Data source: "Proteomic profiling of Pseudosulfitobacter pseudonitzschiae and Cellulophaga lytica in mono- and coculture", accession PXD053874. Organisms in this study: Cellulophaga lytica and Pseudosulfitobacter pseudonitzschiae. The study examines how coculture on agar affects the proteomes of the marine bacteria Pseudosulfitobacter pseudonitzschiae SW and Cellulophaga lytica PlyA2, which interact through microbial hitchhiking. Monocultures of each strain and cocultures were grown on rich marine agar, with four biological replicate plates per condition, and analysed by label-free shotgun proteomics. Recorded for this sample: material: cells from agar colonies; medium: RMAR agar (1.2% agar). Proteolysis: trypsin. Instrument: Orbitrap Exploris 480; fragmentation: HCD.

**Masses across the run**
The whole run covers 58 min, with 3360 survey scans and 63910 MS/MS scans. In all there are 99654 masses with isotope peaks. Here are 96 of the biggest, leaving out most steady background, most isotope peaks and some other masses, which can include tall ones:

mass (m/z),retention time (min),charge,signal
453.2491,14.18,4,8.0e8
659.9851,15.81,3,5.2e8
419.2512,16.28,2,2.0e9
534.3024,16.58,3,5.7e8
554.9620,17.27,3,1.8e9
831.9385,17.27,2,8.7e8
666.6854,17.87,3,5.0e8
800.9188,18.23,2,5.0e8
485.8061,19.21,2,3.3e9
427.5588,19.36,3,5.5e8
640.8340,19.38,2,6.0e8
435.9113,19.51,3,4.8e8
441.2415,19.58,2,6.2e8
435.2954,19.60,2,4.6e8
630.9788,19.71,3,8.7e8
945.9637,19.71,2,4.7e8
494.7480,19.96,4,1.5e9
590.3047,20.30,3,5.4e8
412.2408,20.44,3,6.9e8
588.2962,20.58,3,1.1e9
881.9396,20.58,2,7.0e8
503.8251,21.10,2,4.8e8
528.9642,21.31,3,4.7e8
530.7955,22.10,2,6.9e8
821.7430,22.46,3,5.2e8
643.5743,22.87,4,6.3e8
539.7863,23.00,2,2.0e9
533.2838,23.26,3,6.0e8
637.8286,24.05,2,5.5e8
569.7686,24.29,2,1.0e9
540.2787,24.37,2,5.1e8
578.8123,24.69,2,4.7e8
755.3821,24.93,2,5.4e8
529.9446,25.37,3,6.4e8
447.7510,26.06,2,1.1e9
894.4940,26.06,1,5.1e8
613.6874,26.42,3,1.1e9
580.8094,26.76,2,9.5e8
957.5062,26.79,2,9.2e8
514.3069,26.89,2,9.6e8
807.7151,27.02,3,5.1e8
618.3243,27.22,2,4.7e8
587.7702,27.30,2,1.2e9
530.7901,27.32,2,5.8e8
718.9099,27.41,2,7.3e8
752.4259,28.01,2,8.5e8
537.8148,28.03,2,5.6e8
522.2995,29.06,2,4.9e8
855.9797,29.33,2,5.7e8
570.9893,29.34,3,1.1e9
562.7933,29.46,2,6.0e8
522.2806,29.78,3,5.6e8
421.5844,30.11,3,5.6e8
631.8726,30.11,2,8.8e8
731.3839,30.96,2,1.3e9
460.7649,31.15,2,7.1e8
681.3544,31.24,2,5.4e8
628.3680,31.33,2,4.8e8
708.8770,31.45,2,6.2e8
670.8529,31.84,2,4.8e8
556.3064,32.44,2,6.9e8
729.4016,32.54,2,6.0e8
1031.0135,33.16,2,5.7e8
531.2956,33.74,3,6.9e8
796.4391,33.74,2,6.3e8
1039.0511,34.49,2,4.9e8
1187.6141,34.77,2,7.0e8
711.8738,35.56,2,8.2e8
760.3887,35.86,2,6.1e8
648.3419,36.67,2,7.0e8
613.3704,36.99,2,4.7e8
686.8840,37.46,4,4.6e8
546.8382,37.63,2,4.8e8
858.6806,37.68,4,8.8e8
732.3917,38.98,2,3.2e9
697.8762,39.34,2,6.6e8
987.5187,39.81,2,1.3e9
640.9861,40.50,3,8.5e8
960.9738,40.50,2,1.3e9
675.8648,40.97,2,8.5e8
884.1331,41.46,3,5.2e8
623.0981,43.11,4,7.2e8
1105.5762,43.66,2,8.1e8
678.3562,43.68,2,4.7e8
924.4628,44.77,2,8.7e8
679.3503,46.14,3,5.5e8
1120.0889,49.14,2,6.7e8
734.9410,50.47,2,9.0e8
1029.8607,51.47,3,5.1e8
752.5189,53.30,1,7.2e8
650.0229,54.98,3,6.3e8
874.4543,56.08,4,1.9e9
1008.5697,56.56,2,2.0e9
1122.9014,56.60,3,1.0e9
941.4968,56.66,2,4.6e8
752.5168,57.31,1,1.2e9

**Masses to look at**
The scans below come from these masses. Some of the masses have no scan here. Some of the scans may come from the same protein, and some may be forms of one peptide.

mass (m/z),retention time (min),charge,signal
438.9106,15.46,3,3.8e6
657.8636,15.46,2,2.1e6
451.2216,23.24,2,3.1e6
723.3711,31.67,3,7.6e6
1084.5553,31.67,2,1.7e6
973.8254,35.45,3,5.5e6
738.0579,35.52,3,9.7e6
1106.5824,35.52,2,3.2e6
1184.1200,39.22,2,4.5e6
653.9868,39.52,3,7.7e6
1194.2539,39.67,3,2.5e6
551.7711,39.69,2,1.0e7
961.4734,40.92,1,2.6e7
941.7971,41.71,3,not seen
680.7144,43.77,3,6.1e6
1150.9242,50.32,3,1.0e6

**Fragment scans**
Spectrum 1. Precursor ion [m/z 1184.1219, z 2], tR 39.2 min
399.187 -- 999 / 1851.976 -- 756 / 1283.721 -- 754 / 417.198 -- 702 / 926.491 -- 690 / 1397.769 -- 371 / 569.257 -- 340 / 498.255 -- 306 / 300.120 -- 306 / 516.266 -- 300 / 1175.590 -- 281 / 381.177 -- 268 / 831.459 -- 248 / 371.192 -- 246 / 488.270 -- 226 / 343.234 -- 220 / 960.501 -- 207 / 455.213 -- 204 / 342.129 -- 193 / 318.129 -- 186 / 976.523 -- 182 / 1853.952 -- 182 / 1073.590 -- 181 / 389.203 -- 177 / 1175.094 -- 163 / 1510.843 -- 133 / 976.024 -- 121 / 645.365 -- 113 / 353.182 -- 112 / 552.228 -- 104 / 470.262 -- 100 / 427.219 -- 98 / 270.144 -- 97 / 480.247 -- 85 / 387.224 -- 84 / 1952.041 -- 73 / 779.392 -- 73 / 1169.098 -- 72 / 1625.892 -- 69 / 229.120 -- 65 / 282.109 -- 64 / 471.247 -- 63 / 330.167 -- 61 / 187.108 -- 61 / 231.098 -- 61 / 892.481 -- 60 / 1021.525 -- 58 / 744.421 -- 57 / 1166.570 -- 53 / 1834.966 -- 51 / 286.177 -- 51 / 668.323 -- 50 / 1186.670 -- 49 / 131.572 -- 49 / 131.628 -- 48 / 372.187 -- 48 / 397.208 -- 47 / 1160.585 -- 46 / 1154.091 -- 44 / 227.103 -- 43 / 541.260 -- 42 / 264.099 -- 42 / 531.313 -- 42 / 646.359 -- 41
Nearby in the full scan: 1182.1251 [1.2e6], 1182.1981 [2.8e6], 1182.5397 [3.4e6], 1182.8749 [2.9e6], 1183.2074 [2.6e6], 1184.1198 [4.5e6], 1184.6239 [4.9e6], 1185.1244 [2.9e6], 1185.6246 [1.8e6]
Interpretation: ETSVVPEDINPILESVNSTPVK
P(correct): 0.99
Alternatives: n/a
Assignments: 399.19 is b4-H2O, 1851.98 is y17, 1283.72 is y12, 417.20 is b4, 926.49 is y17 2+, 1397.77 is y13, 569.26 is PEDIN internal, 498.26 is b5-H2O, 300.12 is b3-H2O, 516.27 is b5, 831.46 is y8, 488.27 is a5, 343.23 is y3, 960.50 is y9, 455.21 is PEDI internal, 342.13 is PED internal, 318.13 is b3, 976.52 is y18 2+ isotope, 1073.59 is y10, 389.20 is a4, 1510.84 is y14, 976.02 is y18 2+, 645.37 is y6, 387.22 is TSVV internal, 1625.89 is y15, 229.12 is DI internal, 330.17 is LES internal, 187.11 is SV internal, 231.10 is b2, 744.42 is y7, 1834.97 is y17-NH3, 286.18 is SVV internal, 1186.67 is y11, 227.10 is PE internal, 531.31 is y5

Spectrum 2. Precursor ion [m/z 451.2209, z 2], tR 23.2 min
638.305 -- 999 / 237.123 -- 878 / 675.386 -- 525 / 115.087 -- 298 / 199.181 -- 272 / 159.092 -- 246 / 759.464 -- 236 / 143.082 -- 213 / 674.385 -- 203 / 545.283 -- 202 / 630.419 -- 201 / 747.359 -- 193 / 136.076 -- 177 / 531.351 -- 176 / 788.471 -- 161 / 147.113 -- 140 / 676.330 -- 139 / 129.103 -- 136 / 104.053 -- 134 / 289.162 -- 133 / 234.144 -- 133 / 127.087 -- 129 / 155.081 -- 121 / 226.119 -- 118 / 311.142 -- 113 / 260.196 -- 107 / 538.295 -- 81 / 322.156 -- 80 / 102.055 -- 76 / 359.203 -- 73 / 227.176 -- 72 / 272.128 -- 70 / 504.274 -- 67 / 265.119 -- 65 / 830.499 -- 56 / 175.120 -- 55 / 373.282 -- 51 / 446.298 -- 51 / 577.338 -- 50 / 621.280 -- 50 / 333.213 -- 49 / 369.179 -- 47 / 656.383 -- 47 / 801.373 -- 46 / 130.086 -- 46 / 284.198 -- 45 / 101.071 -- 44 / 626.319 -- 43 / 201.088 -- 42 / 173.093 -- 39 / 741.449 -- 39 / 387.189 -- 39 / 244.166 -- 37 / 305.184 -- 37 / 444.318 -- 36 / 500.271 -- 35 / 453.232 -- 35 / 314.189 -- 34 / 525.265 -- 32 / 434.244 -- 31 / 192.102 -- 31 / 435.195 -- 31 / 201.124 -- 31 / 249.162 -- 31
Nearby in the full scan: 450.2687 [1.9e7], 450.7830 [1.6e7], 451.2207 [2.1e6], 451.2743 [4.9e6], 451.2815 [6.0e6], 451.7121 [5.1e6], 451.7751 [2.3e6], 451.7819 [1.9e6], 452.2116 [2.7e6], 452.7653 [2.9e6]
Interpretation: GPAMWSPR
P(correct): 0.99
Alternatives: n/a
Assignments: 159.09 is imm(W), 545.28 is y4, 747.36 is y6, 676.33 is y5, 104.05 is imm(M), 127.09 is a2, 155.08 is b2, 226.12 is b3, 359.20 is y3, 175.12 is y1

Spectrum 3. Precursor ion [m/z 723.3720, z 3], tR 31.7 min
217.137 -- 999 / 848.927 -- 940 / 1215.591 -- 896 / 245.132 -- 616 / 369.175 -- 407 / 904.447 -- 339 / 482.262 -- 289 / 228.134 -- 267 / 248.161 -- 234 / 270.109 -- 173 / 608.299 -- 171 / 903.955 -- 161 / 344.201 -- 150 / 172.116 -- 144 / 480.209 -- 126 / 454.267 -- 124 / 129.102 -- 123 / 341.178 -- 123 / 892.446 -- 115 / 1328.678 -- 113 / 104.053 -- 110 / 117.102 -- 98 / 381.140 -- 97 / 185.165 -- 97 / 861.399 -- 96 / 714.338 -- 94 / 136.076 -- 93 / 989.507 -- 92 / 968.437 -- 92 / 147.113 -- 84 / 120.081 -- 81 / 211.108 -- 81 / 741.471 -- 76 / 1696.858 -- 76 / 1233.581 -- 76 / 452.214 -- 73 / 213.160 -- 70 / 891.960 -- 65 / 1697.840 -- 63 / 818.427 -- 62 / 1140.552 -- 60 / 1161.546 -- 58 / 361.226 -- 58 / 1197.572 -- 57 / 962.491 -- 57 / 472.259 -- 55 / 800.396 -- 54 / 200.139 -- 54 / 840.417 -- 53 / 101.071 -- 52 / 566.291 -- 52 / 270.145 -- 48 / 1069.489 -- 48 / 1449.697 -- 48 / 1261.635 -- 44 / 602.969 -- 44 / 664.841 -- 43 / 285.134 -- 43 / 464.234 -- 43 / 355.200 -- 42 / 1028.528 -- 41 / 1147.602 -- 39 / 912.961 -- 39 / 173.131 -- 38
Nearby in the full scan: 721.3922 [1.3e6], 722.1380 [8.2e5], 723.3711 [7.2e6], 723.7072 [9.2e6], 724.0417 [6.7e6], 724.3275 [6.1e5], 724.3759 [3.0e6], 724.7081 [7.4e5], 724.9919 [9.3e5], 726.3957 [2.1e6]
Interpretation: MIVQPGDVIPEKFSYTDTK
P(correct): 0.99
Alternatives: n/a
Assignments: 217.14 is a2, 848.93 is y15 2+, 1215.59 is y10, 245.13 is b2, 369.18 is PGDV internal, 904.45 is y16-NH3 2+, 482.26 is PGDVI internal, 228.13 is VQ internal, 248.16 is y2, 270.11 is PGD internal, 608.30 is y10 2+, 903.96 is y16-H2O 2+, 344.20 is b3, 129.10 is y1-H2O, 1328.68 is y11, 104.05 is imm(M), 185.17 is IV-CO internal, 861.40 is y7, 714.34 is y6, 136.08 is imm(Y), 147.11 is y1, 120.08 is imm(F), 1696.86 is y15, 213.16 is IV internal, 1197.57 is y10-H2O, 962.49 is y17 2+, 472.26 is b4, 800.40 is y14 2+, 200.14 is VQ-CO internal, 101.07 is imm(Q), 664.84 is y11 2+, 464.23 is y4, 355.20 is PEK internal, 912.96 is y16 2+

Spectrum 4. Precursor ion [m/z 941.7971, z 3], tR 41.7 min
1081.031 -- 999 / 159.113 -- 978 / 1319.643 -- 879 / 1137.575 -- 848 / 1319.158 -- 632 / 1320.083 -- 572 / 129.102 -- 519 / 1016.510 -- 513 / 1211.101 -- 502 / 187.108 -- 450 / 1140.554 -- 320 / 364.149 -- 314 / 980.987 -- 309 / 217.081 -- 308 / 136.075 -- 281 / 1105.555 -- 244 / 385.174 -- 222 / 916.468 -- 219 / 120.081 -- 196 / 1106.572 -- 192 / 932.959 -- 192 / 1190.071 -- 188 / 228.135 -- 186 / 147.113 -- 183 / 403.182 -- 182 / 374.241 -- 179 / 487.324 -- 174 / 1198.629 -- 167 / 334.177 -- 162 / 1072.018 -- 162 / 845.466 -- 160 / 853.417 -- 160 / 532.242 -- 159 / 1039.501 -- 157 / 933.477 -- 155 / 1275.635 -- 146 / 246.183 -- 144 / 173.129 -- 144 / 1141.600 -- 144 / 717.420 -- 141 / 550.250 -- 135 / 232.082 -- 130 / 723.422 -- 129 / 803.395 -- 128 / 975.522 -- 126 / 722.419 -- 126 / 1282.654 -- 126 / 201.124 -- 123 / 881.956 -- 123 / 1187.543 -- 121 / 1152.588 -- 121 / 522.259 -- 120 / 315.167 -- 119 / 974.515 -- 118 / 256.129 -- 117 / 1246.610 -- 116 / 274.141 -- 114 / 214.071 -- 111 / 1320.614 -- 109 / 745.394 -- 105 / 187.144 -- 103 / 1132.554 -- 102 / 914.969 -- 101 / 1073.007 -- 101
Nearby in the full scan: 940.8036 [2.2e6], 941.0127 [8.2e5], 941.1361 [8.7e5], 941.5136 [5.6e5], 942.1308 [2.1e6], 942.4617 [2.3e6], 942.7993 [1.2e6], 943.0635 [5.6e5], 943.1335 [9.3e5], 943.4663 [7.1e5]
Interpretation: SVSEFIEAENIDREVMEQTEIQVK
P(correct): 0.99
Alternatives: n/a
Assignments: 1081.03 is y18 2+, 159.11 is a2, 1137.58 is y19 2+, 1319.16 is y22 2+, 129.10 is y1-H2O, 1016.51 is y17 2+, 1211.10 is y20 2+, 187.11 is b2, 364.15 is SEF internal, 980.99 is y16 2+, 217.08 is SE internal, 1105.56 is y9, 385.17 is b4-H2O, 916.47 is y15 2+, 120.08 is imm(F), 228.14 is NI internal, 147.11 is y1, 403.18 is b4, 374.24 is y3, 487.32 is y4, 1072.02 is y18-H2O 2+, 845.47 is y7, 532.24 is b5-H2O, 1275.64 is y21 2+, 246.18 is y2, 717.42 is y6, 550.25 is b5, 975.52 is y8 isotope, 522.26 is a5, 974.52 is y8, 256.13 is b3-H2O, 274.14 is b3, 745.39 is y12 2+

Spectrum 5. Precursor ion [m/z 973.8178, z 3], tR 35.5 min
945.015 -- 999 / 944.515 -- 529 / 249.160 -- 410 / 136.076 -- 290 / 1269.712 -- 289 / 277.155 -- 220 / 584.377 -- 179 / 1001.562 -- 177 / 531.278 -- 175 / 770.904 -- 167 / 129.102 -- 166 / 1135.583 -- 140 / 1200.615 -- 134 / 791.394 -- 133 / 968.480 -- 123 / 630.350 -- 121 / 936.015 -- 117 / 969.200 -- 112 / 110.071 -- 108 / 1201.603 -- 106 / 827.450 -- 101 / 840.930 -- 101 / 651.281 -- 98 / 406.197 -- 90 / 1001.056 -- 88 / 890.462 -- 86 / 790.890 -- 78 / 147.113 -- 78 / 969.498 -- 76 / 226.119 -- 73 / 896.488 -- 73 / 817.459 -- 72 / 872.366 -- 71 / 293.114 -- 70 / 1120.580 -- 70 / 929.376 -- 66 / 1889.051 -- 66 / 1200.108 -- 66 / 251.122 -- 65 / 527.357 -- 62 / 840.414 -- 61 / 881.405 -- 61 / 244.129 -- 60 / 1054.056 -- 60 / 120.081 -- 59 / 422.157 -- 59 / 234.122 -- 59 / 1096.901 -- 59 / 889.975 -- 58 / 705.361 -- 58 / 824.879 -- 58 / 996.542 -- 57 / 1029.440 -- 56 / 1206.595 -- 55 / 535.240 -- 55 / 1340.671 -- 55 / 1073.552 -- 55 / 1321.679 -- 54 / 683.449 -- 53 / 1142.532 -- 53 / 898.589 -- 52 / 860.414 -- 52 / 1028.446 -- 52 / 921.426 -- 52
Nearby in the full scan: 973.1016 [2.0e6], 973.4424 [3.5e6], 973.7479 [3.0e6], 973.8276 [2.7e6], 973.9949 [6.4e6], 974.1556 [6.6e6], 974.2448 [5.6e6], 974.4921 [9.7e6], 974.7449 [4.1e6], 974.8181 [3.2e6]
Interpretation: MFDKEYDVIVVGGGHAGAEAAAAAANLGSK
P(correct): 0.90
Alternatives: n/a
Assignments: 944.52 is y11, 136.08 is imm(Y), 129.10 is y1-H2O, 791.39 is y19 2+ isotope, 110.07 is imm(H), 1201.60 is y14, 651.28 is b5, 790.89 is y19 2+, 147.11 is y1, 929.38 is b7, 251.12 is a2, 840.41 is y20 2+, 120.08 is imm(F), 889.98 is y21 2+, 705.36 is y16 2+, 1073.55 is y12, 1028.45 is b8

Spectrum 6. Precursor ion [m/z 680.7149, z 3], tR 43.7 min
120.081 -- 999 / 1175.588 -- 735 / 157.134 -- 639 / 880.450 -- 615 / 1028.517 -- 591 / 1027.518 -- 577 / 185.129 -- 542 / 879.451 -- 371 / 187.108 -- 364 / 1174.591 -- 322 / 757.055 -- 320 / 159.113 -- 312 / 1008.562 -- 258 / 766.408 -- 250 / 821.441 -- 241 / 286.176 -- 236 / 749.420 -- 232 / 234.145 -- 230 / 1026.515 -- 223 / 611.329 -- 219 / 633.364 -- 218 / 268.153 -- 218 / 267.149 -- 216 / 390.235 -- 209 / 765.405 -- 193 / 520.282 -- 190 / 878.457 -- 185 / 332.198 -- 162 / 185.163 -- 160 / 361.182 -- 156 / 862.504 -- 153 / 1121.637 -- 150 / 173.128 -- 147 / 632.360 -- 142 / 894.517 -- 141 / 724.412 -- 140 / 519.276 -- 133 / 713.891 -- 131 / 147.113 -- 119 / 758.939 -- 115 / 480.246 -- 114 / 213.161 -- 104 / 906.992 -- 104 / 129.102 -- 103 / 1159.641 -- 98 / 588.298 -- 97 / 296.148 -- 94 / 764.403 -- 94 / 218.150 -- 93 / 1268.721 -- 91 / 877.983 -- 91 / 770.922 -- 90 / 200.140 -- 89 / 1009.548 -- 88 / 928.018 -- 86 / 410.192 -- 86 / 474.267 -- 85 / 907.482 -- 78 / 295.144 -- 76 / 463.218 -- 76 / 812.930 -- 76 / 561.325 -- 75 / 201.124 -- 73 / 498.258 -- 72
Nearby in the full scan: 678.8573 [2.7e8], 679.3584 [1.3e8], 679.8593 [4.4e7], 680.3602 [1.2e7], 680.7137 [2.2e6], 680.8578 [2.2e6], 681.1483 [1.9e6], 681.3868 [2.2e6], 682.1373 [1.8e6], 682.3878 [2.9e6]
Interpretation: SVVLTNGTFLNGLIHIGER
P(correct): 0.99
Alternatives: n/a
Assignments: 120.08 is imm(F), 187.11 is b2, 159.11 is a2, 1008.56 is y9, 821.44 is y15 2+, 286.18 is b3, 611.33 is y5, 361.18 is y3, 1121.64 is y10, 894.52 is y8, 724.41 is y6, 713.89 is y13 2+, 1268.72 is y11, 877.98 is y16 2+, 770.92 is y14 2+, 474.27 is y4, 812.93 is y15-NH3 2+, 561.33 is y10 2+

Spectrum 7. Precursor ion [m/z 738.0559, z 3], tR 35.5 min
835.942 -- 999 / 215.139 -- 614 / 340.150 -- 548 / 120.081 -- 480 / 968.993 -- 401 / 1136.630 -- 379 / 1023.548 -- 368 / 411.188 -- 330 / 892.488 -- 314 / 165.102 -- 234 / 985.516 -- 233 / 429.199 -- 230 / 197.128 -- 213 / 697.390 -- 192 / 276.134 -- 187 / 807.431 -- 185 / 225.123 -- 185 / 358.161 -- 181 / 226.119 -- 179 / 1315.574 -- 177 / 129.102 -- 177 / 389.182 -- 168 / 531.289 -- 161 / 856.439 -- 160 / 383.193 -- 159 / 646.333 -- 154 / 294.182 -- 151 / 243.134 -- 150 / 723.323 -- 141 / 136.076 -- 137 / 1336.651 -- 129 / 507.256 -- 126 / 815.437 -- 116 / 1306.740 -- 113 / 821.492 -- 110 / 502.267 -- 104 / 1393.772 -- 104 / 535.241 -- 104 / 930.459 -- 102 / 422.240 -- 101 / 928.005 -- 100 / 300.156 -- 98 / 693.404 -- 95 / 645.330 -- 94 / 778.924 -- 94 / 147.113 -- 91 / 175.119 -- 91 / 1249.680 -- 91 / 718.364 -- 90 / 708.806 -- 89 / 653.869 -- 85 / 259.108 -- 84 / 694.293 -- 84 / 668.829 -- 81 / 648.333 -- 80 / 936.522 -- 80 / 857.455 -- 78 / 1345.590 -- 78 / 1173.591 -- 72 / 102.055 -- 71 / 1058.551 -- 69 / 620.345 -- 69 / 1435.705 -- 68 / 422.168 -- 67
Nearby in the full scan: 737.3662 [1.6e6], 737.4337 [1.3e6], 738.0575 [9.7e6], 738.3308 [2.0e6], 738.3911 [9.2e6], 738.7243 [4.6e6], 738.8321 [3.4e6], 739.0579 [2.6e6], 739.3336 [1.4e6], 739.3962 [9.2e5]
Interpretation: EIDALGGYSGIISDKSAIQFK
P(correct): 0.99
Alternatives: n/a
Assignments: 835.94 is y16 2+, 215.14 is a2, 340.15 is b3-H2O, 120.08 is imm(F), 1136.63 is y10, 1023.55 is y9, 411.19 is b4-H2O, 892.49 is y17 2+, 985.52 is y19 2+, 429.20 is b4, 697.39 is y13 2+, 276.13 is QF internal, 807.43 is y15 2+, 225.12 is b2-H2O, 358.16 is b3, 129.10 is y1-H2O, 294.18 is y2, 243.13 is b2, 136.08 is imm(Y), 1306.74 is y12, 821.49 is y7, 1393.77 is y13, 422.24 is y3, 928.01 is y18 2+, 300.16 is IDA internal, 778.92 is y14 2+, 147.11 is y1, 653.87 is y12 2+, 936.52 is y8, 102.06 is a1

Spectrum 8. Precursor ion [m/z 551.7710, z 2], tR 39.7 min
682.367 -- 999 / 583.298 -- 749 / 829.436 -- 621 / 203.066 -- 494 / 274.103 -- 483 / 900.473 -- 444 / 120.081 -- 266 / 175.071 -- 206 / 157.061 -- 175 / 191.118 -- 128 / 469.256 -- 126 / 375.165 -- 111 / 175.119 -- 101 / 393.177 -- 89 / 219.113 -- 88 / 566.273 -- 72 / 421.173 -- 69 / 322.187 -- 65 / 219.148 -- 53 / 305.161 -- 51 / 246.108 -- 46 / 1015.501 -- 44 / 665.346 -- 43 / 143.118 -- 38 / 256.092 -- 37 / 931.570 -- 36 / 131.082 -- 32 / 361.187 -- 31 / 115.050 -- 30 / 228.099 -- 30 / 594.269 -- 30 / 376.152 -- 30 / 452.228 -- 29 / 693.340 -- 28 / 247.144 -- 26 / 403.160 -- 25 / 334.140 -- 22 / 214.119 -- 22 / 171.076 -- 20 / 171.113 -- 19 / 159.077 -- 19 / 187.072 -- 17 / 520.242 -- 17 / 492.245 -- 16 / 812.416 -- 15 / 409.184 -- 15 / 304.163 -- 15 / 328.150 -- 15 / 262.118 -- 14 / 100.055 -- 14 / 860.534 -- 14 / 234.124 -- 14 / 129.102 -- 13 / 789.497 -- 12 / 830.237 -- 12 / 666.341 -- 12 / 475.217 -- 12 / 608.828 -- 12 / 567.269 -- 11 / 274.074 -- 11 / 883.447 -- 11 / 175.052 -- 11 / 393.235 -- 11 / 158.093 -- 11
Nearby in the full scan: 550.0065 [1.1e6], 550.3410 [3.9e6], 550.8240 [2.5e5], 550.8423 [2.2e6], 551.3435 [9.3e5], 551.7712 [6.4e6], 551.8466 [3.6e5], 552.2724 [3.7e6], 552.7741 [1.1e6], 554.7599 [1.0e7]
Interpretation: SDAFVNFFR
P(correct): 0.99
Alternatives: n/a
Assignments: 682.37 is y5, 583.30 is y4, 829.44 is y6, 203.07 is b2, 274.10 is b3, 900.47 is y7, 120.08 is imm(F), 175.07 is a2, 191.12 is AF-CO internal, 469.26 is y3, 175.12 is y1, 393.18 is a4, 219.11 is AF internal, 566.27 is y4-NH3, 421.17 is b4, 322.19 is y2, 219.15 is FV-CO internal, 305.16 is y2-NH3, 246.11 is a3, 1015.50 is y8, 665.35 is y5-NH3, 256.09 is b3-H2O, 361.19 is FVN internal, 452.23 is y3-NH3, 247.14 is FV internal, 403.16 is b4-H2O, 334.14 is DAF internal, 214.12 is VN internal, 159.08 is DA-CO internal, 187.07 is DA internal, 520.24 is b5, 492.25 is a5, 812.42 is y6-NH3, 262.12 is NF internal, 234.12 is NF-CO internal, 883.45 is y7-NH3, 158.09 is y1-NH3

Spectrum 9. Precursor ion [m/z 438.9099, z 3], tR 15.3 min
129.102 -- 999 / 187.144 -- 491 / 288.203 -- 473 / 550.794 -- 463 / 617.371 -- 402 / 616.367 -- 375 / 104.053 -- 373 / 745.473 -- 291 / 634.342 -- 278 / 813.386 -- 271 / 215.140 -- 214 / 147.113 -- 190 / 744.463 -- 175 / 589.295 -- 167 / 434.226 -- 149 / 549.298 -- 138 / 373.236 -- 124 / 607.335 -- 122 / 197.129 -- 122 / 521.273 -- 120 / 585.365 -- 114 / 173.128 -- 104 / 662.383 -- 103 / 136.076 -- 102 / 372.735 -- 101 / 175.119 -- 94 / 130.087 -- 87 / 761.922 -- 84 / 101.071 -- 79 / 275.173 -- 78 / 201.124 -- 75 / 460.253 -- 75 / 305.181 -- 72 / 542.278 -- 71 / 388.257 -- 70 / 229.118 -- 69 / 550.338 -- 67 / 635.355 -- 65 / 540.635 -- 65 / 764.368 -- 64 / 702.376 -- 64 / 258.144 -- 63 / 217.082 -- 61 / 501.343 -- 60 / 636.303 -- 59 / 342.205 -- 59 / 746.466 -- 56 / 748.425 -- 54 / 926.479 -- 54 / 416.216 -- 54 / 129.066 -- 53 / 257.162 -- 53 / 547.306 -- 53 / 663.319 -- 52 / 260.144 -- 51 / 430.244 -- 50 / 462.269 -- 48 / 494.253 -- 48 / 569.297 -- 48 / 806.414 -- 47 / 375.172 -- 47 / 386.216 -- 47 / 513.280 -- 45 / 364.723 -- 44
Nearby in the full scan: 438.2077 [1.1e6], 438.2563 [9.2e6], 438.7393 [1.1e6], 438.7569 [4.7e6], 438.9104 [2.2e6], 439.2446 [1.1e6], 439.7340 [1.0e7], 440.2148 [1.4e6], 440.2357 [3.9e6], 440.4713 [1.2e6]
Interpretation: TLLRQDNADIR
P(correct): 0.98
Alternatives: n/a
Assignments: 187.14 is a2, 288.20 is y2, 550.79 is y9 2+, 813.39 is y7-H2O, 215.14 is b2, 607.34 is y10 2+, 197.13 is b2-H2O, 175.12 is y1, 101.07 is imm(Q), 542.28 is y9-NH3 2+, 494.25 is y8 2+, 513.28 is LRQD internal
Likely interfering peptide: MKDLLQK, 2+, precursor 438.26. Ions: 147.11 is y1, 260.14 is b2, 275.17 is y2, 375.17 is b3, 388.26 is y3, 501.34 is y4, 616.37 is y5, 744.46 is y6

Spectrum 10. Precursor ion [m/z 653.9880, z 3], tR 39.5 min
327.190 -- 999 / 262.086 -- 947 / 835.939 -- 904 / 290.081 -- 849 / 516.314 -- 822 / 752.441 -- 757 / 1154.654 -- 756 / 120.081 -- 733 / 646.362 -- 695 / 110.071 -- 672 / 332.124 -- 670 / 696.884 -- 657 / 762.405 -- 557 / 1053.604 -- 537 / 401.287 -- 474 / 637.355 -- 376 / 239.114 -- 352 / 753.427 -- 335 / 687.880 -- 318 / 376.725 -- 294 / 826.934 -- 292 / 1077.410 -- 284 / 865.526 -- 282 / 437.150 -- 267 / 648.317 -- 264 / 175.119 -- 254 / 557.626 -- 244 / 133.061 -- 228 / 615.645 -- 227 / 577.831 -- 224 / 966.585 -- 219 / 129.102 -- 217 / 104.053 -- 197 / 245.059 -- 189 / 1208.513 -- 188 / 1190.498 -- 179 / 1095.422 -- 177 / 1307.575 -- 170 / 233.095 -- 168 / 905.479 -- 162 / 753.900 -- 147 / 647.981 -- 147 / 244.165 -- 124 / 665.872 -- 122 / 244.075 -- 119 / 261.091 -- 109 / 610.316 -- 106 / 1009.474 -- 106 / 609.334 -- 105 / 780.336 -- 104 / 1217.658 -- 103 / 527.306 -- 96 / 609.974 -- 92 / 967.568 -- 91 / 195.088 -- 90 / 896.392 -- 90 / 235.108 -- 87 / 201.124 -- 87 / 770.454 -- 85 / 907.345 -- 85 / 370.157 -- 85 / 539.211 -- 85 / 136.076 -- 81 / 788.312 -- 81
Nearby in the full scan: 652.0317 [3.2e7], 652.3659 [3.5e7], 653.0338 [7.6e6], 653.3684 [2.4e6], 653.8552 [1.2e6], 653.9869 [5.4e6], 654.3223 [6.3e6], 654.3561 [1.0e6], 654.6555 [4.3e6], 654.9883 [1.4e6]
Interpretation: DC[+71.0371]FMTHTSTLVHDLLR
P(correct): 0.90
Alternatives: n/a
Assignments: 327.19 is y5 2+, 262.09 is a2, 835.94 is y14 2+, 290.08 is b2, 516.31 is y4, 752.44 is y6, 1154.65 is y10, 120.08 is imm(F), 646.36 is y11 2+, 110.07 is imm(H), 696.88 is y12 2+, 762.41 is y13 2+, 1053.60 is y9, 401.29 is y3, 637.36 is y11-H2O 2+, 239.11 is TH internal, 687.88 is y12-H2O 2+, 376.73 is y6 2+, 826.93 is y14-H2O 2+, 1077.41 is b9-H2O, 865.53 is y7, 437.15 is b3, 648.32 is precursor-NH3 3+, 175.12 is y1, 557.63 is y14 3+, 615.65 is y15 3+, 577.83 is y10 2+, 104.05 is imm(M), 1208.51 is b10, 1190.50 is b10-H2O, 1095.42 is b9, 1307.58 is b11, 233.10 is MT internal, 647.98 is precursor-H2O 3+, 780.34 is b13 2+, 527.31 is y9 2+, 907.35 is b7, 370.16 is MTH internal, 539.21 is b9-H2O 2+

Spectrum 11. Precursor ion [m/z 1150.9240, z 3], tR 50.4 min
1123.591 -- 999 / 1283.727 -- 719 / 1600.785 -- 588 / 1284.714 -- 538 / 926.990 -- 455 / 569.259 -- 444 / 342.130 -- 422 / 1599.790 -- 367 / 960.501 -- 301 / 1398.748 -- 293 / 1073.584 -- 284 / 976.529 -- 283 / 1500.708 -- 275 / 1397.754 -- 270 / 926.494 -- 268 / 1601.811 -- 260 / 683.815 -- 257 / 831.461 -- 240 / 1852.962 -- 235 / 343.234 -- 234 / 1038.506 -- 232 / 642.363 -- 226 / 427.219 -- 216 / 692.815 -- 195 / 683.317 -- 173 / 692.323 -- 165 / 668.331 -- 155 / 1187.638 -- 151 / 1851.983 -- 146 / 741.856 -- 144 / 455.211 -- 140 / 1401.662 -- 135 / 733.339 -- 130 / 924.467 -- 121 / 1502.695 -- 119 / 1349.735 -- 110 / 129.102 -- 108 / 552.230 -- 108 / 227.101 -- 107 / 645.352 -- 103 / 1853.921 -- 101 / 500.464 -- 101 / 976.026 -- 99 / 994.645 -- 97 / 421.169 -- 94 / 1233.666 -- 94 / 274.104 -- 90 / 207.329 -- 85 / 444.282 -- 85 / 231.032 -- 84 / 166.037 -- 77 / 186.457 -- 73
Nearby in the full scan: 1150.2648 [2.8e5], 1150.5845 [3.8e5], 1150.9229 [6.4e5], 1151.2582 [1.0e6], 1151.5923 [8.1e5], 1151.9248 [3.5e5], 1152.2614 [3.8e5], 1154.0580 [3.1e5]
Relative to scan 1, this peptide measures about 1083.52 Da heavier. Recurring here: scan 1's y8, y9, y10, y12, y13, y17, y17 2+ and y18 2+. Moved by the same mass: scan 1's b3 to 1401.66 (b12 here), b4 to 1500.71 (b13 here), b5 to 1599.79 (b14 here).
Interpretation: SDAFVNFFRETSVVPEDINPILESVNSTPVK
P(correct): 0.90
Alternatives: n/a
Assignments: 1283.73 is y12, 1600.79 is b14 isotope, 926.99 is y17 2+ isotope, 569.26 is PEDIN internal, 342.13 is PED internal, 1599.79 is b14, 960.50 is y9, 1398.75 is y13 isotope, 1073.58 is y10, 1500.71 is b13, 1397.75 is y13, 926.49 is y17 2+, 831.46 is y8, 343.23 is y3, 642.36 is y12 2+, 692.82 is b12-NH3 2+, 692.32 is b12-H2O 2+, 1851.98 is y17, 741.86 is b13-H2O 2+, 455.21 is PEDI internal, 1401.66 is b12, 129.10 is y1-H2O, 645.35 is y6, 976.03 is y18 2+, 421.17 is b4, 274.10 is b3, 444.28 is y4

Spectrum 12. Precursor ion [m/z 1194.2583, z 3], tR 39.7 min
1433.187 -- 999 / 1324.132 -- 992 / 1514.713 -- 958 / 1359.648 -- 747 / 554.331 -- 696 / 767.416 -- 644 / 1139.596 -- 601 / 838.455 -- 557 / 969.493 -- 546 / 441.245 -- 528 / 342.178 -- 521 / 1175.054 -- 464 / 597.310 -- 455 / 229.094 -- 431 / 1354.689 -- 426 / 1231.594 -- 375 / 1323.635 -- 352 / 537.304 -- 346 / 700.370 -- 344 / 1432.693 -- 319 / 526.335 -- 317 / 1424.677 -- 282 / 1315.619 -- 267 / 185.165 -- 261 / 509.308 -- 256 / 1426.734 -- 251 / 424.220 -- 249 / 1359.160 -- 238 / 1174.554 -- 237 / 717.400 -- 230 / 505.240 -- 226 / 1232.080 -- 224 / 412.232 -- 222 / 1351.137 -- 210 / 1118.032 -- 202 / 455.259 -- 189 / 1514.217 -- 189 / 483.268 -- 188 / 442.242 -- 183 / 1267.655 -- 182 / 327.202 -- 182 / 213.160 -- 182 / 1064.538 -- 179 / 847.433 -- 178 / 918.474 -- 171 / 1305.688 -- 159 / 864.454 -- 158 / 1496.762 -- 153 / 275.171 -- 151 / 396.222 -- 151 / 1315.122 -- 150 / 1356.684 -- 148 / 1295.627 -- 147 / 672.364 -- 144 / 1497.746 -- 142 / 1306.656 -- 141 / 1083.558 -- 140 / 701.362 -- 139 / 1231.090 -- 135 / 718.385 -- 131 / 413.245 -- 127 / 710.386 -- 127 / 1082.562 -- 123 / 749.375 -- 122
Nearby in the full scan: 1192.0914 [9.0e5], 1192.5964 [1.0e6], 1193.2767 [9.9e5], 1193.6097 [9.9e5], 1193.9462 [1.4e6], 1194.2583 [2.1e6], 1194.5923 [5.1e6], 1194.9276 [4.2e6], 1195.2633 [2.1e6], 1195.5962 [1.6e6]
Interpretation: LVNNLYFAGQINGTTGYEEAASQGLMAGINAHQK
P(correct): 0.99
Alternatives: n/a
Assignments: 1433.19 is y28 2+ isotope, 1324.13 is y26 2+ isotope, 554.33 is b5, 767.42 is y7, 1139.60 is y11, 838.46 is y8, 969.49 is y9, 441.25 is b4, 342.18 is NNL internal, 1175.05 is y23 2+ isotope, 597.31 is y5, 229.09 is NN internal, 1354.69 is y13, 1231.59 is y24 2+ isotope, 1323.64 is y26 2+, 537.30 is b5-NH3, 700.37 is b6-NH3, 1432.69 is y28 2+, 526.34 is a5, 1315.62 is y26-NH3 2+ isotope, 185.17 is a2, 424.22 is b4-NH3, 1359.16 is y27 2+, 1174.55 is y23 2+, 717.40 is b6, 505.24 is NNLY internal, 412.23 is y3, 1514.22 is y29 2+, 483.27 is y4, 1267.66 is y12, 327.20 is b3, 213.16 is b2, 847.43 is b7-NH3, 918.47 is b8-NH3, 864.45 is b7, 1496.76 is y15, 275.17 is y2, 1315.12 is y26-NH3 2+, 1231.09 is y24 2+, 710.39 is y6

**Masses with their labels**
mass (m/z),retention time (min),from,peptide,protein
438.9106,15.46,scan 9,TLLRQDNADIR,mnmG
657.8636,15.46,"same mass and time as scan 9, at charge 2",TLLRQDNADIR,mnmG
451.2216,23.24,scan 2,GPAMWSPR,mnmG
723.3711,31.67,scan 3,MIVQPGDVIPEKFSYTDTK,mnmG
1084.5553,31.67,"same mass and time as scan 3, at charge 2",MIVQPGDVIPEKFSYTDTK,mnmG
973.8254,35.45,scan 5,MFDKEYDVIVVGGGHAGAEAAAAAANLGSK,mnmG
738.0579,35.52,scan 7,EIDALGGYSGIISDKSAIQFK,mnmG
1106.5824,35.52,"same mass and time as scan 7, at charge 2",EIDALGGYSGIISDKSAIQFK,mnmG
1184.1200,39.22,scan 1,ETSVVPEDINPILESVNSTPVK,mnmG
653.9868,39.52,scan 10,DC[+71.0371]FMTHTSTLVHDLLR,mnmG
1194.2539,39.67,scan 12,LVNNLYFAGQINGTTGYEEAASQGLMAGINAHQK,mnmG
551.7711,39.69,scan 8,SDAFVNFFR,mnmG
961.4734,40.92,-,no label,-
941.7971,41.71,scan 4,SVSEFIEAENIDREVMEQTEIQVK,mnmG
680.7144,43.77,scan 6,SVVLTNGTFLNGLIHIGER,mnmG
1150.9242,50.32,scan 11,SDAFVNFFRETSVVPEDINPILESVNSTPVK,mnmG

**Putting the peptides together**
- Scans 1, 2, 3, 4, 5, 6, 7, 8, 9, 10, 11 and 12: 12 peptides of tRNA uridine 5-carboxymethylaminomethyl modification enzyme MnmG (mnmG, F0RHB4). These scans cover residues 1-30, 61-81, 88-95, 149-167, 214-232, 239-254, 359-392, 435-445, 471-501 and 525-548 of its 622 residues.